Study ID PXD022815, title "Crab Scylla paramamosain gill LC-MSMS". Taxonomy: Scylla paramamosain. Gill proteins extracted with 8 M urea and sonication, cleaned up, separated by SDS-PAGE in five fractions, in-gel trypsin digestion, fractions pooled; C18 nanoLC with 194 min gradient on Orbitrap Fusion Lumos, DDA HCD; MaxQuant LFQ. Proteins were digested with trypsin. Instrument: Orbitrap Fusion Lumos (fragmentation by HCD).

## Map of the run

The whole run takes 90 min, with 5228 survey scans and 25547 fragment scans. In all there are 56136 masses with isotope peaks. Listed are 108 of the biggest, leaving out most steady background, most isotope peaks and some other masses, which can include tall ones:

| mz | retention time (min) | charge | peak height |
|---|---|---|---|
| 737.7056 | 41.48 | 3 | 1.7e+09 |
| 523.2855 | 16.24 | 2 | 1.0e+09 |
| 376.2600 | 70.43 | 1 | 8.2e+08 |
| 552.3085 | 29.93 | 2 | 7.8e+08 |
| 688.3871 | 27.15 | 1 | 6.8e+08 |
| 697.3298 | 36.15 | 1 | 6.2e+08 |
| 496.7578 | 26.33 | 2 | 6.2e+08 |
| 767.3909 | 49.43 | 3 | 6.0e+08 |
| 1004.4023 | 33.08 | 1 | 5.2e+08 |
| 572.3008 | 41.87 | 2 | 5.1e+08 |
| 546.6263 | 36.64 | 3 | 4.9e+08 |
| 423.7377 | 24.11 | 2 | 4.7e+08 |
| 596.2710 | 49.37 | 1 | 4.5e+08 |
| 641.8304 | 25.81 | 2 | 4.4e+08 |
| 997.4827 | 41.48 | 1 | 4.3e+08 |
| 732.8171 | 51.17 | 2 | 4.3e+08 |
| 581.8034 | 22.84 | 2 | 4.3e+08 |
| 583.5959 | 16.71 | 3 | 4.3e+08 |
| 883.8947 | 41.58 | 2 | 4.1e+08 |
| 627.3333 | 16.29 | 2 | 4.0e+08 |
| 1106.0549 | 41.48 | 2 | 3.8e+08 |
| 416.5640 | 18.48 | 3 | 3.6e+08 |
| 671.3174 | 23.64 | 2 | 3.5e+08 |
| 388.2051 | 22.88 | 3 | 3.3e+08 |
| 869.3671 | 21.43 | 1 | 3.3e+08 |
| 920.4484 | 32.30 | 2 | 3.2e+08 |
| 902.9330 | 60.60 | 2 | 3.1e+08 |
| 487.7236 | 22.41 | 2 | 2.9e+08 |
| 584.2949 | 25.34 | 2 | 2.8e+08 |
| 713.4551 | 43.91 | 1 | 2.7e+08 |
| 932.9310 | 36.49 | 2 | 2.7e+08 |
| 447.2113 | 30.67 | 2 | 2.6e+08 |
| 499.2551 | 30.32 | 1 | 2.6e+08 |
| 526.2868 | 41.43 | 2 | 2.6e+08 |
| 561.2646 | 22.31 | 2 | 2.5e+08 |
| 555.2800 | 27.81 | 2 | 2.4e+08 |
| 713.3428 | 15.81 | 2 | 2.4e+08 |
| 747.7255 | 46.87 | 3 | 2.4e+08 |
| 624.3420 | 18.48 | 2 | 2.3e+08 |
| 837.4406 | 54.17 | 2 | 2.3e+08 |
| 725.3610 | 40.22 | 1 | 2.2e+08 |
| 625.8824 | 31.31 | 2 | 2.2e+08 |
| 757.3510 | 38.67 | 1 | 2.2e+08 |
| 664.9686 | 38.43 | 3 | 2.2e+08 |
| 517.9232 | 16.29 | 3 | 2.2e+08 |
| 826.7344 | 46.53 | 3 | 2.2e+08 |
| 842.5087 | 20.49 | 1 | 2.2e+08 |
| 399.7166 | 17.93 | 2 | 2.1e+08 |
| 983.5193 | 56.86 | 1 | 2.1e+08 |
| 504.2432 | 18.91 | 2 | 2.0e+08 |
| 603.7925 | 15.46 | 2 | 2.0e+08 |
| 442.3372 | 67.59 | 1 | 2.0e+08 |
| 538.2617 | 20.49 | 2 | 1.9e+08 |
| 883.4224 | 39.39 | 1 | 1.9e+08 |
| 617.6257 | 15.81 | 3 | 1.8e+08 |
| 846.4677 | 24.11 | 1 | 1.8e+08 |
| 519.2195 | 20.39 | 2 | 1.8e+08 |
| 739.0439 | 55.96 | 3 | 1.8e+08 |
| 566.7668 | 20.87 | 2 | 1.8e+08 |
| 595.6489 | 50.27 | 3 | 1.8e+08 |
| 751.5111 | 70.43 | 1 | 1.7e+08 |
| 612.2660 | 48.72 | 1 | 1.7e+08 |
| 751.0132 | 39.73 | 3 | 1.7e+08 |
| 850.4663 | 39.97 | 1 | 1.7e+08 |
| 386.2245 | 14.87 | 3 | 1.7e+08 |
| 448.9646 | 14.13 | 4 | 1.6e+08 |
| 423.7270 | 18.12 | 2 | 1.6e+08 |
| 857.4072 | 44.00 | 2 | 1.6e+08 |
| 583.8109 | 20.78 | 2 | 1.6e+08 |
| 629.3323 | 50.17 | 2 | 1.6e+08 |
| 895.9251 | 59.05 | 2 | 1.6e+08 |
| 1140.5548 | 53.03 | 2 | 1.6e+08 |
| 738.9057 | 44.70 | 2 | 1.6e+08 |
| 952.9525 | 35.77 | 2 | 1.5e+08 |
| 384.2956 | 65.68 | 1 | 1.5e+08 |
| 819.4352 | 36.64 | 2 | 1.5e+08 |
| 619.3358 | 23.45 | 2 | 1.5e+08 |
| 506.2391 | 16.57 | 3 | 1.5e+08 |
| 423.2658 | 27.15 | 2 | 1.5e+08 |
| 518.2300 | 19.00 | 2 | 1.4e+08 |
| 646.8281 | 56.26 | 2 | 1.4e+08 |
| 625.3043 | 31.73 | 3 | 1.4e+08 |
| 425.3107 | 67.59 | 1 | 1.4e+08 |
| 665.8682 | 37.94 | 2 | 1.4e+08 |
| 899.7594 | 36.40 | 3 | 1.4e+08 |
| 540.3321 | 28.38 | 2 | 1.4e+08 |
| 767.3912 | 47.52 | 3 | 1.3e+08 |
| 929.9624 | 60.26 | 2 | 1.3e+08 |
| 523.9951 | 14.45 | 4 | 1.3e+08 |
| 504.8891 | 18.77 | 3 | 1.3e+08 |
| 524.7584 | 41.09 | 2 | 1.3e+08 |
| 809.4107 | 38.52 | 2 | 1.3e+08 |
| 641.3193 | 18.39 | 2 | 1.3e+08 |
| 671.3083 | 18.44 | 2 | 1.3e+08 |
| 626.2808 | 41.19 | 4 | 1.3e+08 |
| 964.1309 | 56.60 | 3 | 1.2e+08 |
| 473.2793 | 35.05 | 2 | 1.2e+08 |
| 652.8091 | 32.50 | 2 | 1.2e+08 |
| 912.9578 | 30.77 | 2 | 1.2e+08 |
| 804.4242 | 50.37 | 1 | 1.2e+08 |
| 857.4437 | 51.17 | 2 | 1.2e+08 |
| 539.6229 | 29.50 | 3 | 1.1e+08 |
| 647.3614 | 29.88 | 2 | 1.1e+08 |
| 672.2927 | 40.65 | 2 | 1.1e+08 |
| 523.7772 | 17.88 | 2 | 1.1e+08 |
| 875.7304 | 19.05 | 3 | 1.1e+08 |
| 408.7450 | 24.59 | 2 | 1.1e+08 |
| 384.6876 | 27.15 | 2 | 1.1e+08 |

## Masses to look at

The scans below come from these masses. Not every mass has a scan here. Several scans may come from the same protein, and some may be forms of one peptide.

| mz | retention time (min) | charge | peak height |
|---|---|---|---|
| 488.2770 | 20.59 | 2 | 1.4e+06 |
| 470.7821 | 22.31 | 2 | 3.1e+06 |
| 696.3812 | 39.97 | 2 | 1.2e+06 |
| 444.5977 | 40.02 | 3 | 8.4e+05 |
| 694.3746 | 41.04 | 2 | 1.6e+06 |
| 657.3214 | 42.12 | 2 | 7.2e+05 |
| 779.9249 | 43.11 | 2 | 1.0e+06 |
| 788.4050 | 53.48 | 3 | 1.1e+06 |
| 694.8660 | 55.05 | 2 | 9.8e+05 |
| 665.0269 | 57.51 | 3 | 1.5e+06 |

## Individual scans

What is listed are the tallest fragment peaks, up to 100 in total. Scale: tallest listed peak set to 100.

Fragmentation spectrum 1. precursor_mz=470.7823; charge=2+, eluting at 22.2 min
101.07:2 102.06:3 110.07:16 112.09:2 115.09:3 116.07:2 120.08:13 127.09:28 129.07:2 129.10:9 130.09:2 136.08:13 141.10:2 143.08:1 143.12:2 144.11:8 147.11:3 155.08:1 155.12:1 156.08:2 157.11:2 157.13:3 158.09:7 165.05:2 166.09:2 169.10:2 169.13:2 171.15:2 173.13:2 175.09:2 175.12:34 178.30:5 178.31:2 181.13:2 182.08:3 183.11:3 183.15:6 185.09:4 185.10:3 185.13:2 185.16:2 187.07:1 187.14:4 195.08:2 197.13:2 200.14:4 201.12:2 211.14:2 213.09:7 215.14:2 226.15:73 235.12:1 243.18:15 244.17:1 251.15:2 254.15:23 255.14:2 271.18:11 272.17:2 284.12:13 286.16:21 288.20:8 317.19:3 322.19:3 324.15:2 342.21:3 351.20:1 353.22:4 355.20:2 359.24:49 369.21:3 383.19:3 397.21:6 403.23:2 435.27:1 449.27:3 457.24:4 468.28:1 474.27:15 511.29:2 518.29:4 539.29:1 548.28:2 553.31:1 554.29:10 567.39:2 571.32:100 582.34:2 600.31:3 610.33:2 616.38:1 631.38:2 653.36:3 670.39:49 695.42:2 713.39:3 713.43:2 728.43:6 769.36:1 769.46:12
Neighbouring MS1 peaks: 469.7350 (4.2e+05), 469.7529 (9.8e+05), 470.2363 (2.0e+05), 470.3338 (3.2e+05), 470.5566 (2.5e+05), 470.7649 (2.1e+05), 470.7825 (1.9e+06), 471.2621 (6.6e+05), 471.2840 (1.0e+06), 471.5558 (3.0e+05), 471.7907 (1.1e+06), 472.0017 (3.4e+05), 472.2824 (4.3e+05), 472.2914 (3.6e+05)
Matched peaks:
y1: 175.12
y2: 288.20
y3: 359.24
y4: 474.27
y5: 571.32
y5^2: 286.16
y6: 670.39
y7: 769.46
b2: 271.18
b6: 653.36
y1-H2O: 157.11
y1-NH3: 158.09
y3-NH3: 342.21
y4-NH3: 457.24
y5-H2O: 553.31
y5-NH3: 554.29
b2-NH3: 254.15
b3-NH3: 353.22
a1: 144.11
a2: 243.18
internal AL-CO: 157.13
internal VP-CO: 169.13
internal PD-CO: 185.09
internal AL: 185.13
internal DA: 187.07
internal VP: 197.13
internal PD: 213.09
internal PDA: 284.12
internal VPDA: 383.19
internal PDAL: 397.21
Imm-R-NH3: 112.09
First choice: K[+43.0058]VVPDALR
Match confidence: fair
Other contenders: [+43.0058]-KVVPDALR (speculative)
The fragments leave the site open.
Protein: Large ribosomal subunit protein uL13 (O3P69_018424, A0AAW0T107)

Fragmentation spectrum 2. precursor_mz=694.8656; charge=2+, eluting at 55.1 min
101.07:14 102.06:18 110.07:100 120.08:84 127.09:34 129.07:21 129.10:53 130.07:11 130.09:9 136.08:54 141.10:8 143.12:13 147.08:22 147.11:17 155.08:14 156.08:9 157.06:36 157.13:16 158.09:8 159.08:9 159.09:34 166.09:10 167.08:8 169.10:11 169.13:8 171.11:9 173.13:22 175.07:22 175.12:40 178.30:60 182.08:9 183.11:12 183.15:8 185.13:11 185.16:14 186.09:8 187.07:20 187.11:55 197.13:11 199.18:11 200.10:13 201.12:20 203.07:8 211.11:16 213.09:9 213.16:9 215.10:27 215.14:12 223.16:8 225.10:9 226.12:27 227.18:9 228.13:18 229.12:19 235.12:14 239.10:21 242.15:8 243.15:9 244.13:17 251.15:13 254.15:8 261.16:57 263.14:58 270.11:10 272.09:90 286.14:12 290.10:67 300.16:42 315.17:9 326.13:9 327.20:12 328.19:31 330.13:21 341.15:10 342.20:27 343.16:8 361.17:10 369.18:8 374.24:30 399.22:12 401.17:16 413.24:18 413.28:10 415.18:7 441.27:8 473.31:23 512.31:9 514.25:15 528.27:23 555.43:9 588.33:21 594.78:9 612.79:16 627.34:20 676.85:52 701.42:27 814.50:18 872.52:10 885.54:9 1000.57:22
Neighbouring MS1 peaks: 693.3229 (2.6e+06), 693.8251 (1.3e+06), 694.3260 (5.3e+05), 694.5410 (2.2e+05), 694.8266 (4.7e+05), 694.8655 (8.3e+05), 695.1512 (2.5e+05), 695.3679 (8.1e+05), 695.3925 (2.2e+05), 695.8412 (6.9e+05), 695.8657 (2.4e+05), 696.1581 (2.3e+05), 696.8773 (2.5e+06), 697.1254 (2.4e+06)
Matched peaks:
y1: 147.11
y2: 261.16
y3: 374.24
y4: 473.31
y5: 588.33
y6: 701.42
y7: 814.50
y8: 885.54
y9: 1000.57
b2: 175.07
b3: 290.10
y1-H2O: 129.10
y1-NH3: 130.09
y2-H2O: 243.15
y2-NH3: 244.13
b2-H2O: 157.06
b3-H2O: 272.09
a2: 147.08
internal VDA: 286.14
internal DAI: 300.16
internal VIN: 327.20
internal LDV: 328.19
internal DVD: 330.13
internal ILD: 342.20
internal VDAI: 399.22
internal DVDA: 401.17
internal DAIL: 413.24
internal ILDV: 441.27
First choice: SSDVDAILDVINK
Match confidence: firm
Protein: PLD phosphodiesterase domain-containing protein (O3P69_009148, A0AAW0TA54)

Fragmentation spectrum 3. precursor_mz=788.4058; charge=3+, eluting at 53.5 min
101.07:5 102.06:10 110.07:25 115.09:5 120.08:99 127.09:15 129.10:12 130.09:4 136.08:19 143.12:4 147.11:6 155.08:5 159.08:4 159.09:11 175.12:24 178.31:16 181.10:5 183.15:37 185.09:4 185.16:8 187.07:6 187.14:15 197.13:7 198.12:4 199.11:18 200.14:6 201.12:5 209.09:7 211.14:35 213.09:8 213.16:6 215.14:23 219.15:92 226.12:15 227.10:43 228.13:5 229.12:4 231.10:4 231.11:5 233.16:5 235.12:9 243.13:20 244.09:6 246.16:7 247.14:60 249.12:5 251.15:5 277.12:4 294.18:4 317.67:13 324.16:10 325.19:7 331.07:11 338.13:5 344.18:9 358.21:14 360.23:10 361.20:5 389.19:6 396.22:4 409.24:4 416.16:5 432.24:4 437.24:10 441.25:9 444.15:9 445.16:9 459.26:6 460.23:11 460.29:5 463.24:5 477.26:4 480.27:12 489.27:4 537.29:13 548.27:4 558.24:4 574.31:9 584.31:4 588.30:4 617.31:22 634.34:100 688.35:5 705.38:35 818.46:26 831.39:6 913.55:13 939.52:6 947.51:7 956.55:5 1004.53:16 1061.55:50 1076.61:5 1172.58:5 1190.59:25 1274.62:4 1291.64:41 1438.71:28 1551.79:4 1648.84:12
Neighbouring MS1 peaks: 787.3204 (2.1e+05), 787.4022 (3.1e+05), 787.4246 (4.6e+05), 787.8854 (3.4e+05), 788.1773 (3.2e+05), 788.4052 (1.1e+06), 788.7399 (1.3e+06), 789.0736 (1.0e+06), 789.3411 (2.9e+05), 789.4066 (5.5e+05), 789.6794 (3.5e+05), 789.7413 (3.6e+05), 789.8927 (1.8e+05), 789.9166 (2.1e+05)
Matched peaks:
y1: 175.12
y2: 246.16
y4: 480.27
y5: 537.29
y6: 634.34
y6^2: 317.67
y7: 705.38
y8: 818.46
y9: 947.51
y10: 1004.53
y11: 1061.55
y12: 1190.59
y13: 1291.64
y14: 1438.71
y15: 1551.79
y16: 1648.84
b2: 247.14
b3: 360.23
b4: 489.27
y4-NH3: 463.24
y6-NH3: 617.31
y7-NH3: 688.35
y12-H2O: 1172.58
y13-NH3: 1274.62
a2: 219.15
internal PG-CO: 127.09
internal PG: 155.08
internal EG-CO: 159.08
internal PL-CO: 183.15
internal VL-CO: 185.16
internal EG: 187.07
internal EP-CO: 199.11
internal EP-H2O: 209.09
internal PL: 211.14
internal TE-H2O: 213.09
internal VL: 213.16
internal LE-CO: 215.14
internal APG: 226.12
internal EP: 227.10
internal TE: 231.10
internal FT-H2O: 231.11
internal PH: 235.12
internal LE: 243.13
internal EGG: 244.09
internal FT: 249.12
internal PEP: 324.16
internal PLF: 358.21
internal PGPH: 389.19
internal PEPL: 437.24
internal PLFT: 459.26
internal PGPHA: 460.23
internal PEPLF: 584.31
internal PLFTE: 588.30
Imm-E: 102.06
Imm-H: 110.07
Imm-F: 120.08
First choice: FVLEPEPLFTEGGELAPGPHAR
Match confidence: firm
Protein: UDP-glucose:glycoprotein glucosyltransferase (O3P69_010074, A0AAW0SNC1)

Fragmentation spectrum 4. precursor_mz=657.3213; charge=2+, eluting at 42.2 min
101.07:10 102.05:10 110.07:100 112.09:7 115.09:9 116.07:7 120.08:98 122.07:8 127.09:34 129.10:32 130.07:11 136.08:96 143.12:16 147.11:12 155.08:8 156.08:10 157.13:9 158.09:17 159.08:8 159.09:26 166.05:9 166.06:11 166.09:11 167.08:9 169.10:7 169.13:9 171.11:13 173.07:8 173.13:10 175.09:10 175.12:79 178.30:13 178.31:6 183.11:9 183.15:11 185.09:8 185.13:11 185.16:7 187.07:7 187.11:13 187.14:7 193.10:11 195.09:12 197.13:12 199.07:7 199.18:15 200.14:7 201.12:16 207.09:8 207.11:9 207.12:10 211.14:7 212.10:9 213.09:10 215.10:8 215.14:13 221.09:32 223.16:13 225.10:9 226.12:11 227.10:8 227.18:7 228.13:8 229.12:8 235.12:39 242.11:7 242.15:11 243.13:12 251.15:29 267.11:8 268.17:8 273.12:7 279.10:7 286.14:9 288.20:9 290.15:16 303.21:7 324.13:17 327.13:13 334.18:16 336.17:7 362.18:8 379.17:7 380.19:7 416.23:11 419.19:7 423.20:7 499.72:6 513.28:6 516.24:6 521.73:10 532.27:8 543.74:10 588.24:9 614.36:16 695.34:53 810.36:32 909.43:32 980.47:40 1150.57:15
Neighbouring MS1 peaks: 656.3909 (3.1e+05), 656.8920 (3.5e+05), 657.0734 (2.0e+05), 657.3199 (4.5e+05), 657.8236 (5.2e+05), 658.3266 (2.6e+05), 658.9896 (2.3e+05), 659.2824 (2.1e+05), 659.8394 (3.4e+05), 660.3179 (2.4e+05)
Matched peaks:
y1: 175.12
y2: 290.15
y3: 419.19
y4: 532.27
y5: 695.34
y6: 810.36
y7: 909.43
y8: 980.47
y10: 1150.57
b2: 221.09
b3: 334.18
y1-NH3: 158.09
y2-NH3: 273.12
a2: 193.10
internal GLA: 242.15
internal AVD: 286.14
Imm-E: 102.05
Imm-R-NH3: 112.09
Imm-Y: 136.08
First choice: YGLAVDYLEDR
Match confidence: firm
Protein: MOSC domain-containing protein (O3P69_015956, A0AAW0T996)

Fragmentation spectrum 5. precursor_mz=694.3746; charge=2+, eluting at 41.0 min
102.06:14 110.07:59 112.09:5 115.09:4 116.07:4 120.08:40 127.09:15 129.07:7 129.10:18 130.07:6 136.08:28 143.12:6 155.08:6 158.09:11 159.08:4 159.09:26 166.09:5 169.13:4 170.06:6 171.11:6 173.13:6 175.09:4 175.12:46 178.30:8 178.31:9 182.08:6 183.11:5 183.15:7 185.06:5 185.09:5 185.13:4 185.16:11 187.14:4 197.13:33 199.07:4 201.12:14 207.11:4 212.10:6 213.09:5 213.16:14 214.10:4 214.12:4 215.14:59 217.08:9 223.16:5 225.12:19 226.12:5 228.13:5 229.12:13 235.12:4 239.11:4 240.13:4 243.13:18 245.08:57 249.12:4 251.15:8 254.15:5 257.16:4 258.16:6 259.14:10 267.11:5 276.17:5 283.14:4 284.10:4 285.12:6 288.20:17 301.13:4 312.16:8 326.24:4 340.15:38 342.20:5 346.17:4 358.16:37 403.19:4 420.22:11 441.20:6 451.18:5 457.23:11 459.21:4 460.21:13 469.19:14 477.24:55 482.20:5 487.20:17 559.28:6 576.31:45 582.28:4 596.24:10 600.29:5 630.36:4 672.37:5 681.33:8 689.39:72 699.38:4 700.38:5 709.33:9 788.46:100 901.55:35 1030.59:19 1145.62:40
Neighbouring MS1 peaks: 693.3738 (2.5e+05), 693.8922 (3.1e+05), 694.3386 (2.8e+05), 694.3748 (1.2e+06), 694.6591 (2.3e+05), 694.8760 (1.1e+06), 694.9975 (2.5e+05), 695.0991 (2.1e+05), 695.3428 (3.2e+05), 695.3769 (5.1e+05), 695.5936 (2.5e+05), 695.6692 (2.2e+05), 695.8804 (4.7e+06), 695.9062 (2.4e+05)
Matched peaks:
y1: 175.12
y2: 276.17
y4: 420.22
y5: 477.24
y6: 576.31
y7: 689.39
y8: 788.46
y9: 901.55
y10: 1030.59
y11: 1145.62
b2: 243.13
b3: 358.16
b4: 487.20
b5: 600.29
y1-NH3: 158.09
y2-NH3: 259.14
y3-NH3: 346.17
y4-NH3: 403.19
y5-NH3: 460.21
y6-NH3: 559.28
y7-NH3: 672.37
b2-H2O: 225.12
b3-H2O: 340.15
b4-H2O: 469.19
b5-H2O: 582.28
a1: 102.06
a2: 215.14
a4: 459.21
internal IV-CO: 185.16
internal ID-CO: 201.12
internal IV: 213.16
internal VGG: 214.12
internal DE-CO: 217.08
internal ID: 229.12
internal DE: 245.08
internal IVL: 326.24
internal EIV: 342.20
internal DEIV: 457.23
Imm-R-NH3: 112.09
First choice: EIDEIVLVGGSTR
Match confidence: firm
Protein: Uncharacterized protein (O3P69_017992, A0AAW0TKQ4)

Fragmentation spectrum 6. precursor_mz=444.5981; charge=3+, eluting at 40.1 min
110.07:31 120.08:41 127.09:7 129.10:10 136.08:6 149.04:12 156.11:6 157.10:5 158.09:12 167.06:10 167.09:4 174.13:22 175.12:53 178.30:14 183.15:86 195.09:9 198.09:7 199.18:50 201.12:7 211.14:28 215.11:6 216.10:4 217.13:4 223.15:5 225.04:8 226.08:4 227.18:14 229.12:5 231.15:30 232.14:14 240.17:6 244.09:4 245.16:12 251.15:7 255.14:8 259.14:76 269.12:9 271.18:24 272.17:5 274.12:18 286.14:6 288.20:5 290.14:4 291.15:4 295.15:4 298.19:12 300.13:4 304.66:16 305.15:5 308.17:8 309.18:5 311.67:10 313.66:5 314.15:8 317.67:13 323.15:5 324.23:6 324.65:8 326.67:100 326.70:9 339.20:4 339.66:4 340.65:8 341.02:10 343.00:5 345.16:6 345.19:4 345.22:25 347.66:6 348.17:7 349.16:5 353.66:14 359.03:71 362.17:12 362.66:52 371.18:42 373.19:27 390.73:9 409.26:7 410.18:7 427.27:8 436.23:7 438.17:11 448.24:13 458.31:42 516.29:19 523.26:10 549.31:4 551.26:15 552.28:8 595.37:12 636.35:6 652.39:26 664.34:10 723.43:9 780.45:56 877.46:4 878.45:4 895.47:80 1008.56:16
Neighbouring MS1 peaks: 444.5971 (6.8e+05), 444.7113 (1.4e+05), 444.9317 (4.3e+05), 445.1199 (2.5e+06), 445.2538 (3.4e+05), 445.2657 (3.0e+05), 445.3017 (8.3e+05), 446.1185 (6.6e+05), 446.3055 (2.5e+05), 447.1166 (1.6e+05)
Matched peaks:
y1: 175.12
y2: 232.14
y3: 345.22
y4: 458.31
y5: 595.37
y5^2: 298.19
y6: 652.39
y6^2: 326.70
y7: 723.43
y8: 780.45
y8^2: 390.73
y9: 895.47
y9^2: 448.24
y10: 1008.56
b2: 211.14
b3: 324.23
y1-NH3: 158.09
y2-NH3: 215.11
y9-H2O: 877.46
y9-NH3: 878.45
a2: 183.15
internal DGA: 244.09
internal IDG: 286.14
internal GHL: 308.17
internal GAGH: 323.15
Imm-H: 110.07
First choice: PILIDGAGHLLGR
Match confidence: firm
Protein: Large ribosomal subunit protein uL13 (O3P69_018424, A0AAW0T107)

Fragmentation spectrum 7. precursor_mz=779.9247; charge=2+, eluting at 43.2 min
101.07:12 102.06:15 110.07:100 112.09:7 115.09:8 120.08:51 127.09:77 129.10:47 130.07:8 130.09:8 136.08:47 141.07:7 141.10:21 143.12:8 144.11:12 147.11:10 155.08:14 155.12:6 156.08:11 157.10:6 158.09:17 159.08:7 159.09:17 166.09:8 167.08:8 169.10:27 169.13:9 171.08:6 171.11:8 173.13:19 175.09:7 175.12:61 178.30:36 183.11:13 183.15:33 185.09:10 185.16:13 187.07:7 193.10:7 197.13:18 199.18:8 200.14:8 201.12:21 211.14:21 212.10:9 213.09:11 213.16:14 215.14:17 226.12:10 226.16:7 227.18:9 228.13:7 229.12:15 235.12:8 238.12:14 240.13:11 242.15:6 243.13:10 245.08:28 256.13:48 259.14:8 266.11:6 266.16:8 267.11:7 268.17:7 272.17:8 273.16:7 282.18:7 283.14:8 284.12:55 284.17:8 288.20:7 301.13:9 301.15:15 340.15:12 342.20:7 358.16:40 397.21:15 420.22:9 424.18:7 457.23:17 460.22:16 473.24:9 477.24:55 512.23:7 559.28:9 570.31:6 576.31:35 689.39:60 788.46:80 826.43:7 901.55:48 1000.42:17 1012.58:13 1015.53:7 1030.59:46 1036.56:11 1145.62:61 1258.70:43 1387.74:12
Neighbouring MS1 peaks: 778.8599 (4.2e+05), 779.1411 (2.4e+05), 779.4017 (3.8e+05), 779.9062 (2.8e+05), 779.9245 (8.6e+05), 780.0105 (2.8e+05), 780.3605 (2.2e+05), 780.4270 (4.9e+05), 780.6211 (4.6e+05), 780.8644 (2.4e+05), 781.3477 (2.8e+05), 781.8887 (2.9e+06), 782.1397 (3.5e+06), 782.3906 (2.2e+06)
Against scan 5, the neutral mass is about 171.10 Da heavier. Recurring here: that scan's y4, y5, y6, y7, y8, y9, y10 and y11.
Matched peaks:
y1: 175.12
y4: 420.22
y5: 477.24
y6: 576.31
y7: 689.39
y8: 788.46
y9: 901.55
y10: 1030.59
y11: 1145.62
y12: 1258.70
y13: 1387.74
b2: 301.15
b10^2: 570.31
y1-NH3: 158.09
y2-NH3: 259.14
y5-NH3: 460.22
y6-NH3: 559.28
y10-H2O: 1012.58
b2-H2O: 283.14
b2-NH3: 284.12
b3-NH3: 397.21
b4-NH3: 512.23
a1: 144.11
a2: 273.16
internal EID-H2O: 340.15
internal EIV: 342.20
internal EID: 358.16
internal DEIV: 457.23
Imm-E: 102.06
Imm-R-NH3: 112.09
First choice: [+43.0058]-KEIDEIVLVGGSTR
Match confidence: good
Other contenders: K[+43.0058]EIDEIVLVGGSTR (speculative)
The fragments leave the site open.
Protein: Uncharacterized protein (O3P69_017992, A0AAW0TKQ4)

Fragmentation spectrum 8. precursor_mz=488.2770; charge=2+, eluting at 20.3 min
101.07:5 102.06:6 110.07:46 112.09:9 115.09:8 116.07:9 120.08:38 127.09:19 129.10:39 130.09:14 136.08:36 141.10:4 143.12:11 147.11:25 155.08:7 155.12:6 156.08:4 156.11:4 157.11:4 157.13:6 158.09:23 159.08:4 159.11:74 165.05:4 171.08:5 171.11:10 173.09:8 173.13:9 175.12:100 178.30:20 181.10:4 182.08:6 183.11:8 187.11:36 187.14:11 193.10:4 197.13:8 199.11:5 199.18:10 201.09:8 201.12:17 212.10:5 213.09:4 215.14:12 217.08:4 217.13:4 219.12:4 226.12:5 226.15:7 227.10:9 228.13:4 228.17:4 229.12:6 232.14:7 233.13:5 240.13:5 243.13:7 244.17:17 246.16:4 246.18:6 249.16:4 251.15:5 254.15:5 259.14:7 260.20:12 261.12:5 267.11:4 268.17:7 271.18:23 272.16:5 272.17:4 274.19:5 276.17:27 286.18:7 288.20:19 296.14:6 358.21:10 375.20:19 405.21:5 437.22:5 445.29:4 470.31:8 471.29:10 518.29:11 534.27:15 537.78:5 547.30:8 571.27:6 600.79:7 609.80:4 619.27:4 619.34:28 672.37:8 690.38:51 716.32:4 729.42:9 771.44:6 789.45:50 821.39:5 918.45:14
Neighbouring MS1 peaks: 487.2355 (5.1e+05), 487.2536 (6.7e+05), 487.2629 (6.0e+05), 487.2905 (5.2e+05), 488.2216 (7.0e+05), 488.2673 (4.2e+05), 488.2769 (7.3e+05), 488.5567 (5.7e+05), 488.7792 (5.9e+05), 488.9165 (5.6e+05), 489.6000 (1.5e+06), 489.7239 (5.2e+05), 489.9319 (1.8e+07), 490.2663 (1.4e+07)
Matched peaks:
y1: 175.12
y2: 276.17
y3: 405.21
y4: 518.29
y5: 619.34
y6: 690.38
y7: 789.45
b2: 187.11
b3: 286.18
y1-H2O: 157.11
y1-NH3: 158.09
y2-NH3: 259.14
y6-H2O: 672.37
y7-H2O: 771.44
b3-H2O: 268.17
a2: 159.11
internal VAT-H2O: 254.15
internal VAT: 272.16
Imm-E: 102.06
Imm-R-NH3: 112.09
First choice: SVVATLETR
Match confidence: firm
Protein: Large ribosomal subunit protein uL13 (O3P69_018424, A0AAW0T107)

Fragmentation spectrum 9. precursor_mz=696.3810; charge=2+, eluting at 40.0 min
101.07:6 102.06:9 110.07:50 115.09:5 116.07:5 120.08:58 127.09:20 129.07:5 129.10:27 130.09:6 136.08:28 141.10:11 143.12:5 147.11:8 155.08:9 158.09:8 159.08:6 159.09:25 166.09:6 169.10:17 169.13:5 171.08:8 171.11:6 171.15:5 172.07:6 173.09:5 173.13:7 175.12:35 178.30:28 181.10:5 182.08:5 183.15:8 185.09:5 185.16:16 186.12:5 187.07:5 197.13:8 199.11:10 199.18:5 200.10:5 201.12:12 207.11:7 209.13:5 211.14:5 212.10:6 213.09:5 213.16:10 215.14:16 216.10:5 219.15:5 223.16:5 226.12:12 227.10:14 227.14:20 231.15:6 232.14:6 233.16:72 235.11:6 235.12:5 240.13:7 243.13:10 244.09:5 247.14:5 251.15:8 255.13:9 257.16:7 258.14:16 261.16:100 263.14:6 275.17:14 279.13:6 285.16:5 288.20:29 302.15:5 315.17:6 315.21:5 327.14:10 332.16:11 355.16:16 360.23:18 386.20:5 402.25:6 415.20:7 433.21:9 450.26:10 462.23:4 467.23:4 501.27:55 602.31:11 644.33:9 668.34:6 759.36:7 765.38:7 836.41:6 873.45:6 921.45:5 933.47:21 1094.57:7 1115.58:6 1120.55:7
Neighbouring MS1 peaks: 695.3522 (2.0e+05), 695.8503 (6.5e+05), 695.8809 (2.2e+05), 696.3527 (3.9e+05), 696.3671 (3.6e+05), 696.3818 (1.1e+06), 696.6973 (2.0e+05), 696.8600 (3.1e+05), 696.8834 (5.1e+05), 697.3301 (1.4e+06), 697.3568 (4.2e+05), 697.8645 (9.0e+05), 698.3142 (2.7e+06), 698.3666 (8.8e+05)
Matched peaks:
y1: 147.11
y2: 275.17
y4: 501.27
y5: 602.31
y6: 765.38
y7: 836.41
y8: 933.47
b2: 261.16
b3: 360.23
y1-H2O: 129.10
y1-NH3: 130.09
y2-H2O: 257.16
y2-NH3: 258.14
y3-H2O: 386.20
a2: 233.16
internal PAY: 332.16
internal PEQ: 355.16
internal PAYT: 433.21
Imm-Q: 101.07
Imm-E: 102.06
Imm-F: 120.08
Imm-Y: 136.08
First choice: LFVVPAYTPEQK
Match confidence: firm
Protein: PLD phosphodiesterase domain-containing protein (O3P69_009148, A0AAW0TA54)

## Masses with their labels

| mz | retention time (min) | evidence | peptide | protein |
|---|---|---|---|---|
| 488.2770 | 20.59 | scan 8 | SVVATLETR | Large ribosomal subunit protein uL13 (A0AAW0T107) |
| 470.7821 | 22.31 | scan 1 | K[+43.0058]VVPDALR (site uncertain) | Large ribosomal subunit protein uL13 (A0AAW0T107) |
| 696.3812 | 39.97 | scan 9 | LFVVPAYTPEQK | PLD phosphodiesterase domain-containing protein (A0AAW0TA54) |
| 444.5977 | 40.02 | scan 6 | PILIDGAGHLLGR | Large ribosomal subunit protein uL13 (A0AAW0T107) |
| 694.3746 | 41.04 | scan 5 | EIDEIVLVGGSTR | Uncharacterized protein (A0AAW0TKQ4) |
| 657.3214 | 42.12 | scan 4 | YGLAVDYLEDR | MOSC domain-containing protein (A0AAW0T996) |
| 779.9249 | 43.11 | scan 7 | [+43.0058]-KEIDEIVLVGGSTR (site uncertain) | Uncharacterized protein (A0AAW0TKQ4) |
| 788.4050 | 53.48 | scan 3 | FVLEPEPLFTEGGELAPGPHAR | UDP-glucose:glycoprotein glucosyltransferase (A0AAW0SNC1) |
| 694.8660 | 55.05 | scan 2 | SSDVDAILDVINK | PLD phosphodiesterase domain-containing protein (A0AAW0TA54) |
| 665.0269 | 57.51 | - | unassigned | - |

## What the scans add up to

- Scans 1, 6 and 8: 3 peptides of Large ribosomal subunit protein uL13 (O3P69_018424, A0AAW0T107). These scans cover residues 8-20, 120-127 and 153-161 of its 206 residues.
- Scans 2 and 9: 2 peptides of PLD phosphodiesterase domain-containing protein (O3P69_009148, A0AAW0TA54). These scans cover residues 322-334 and 414-425 of its 518 residues.
- Scans 5 and 7: 2 peptides of Uncharacterized protein (O3P69_017992, A0AAW0TKQ4). These scans cover residues 395-408 of its 695 residues.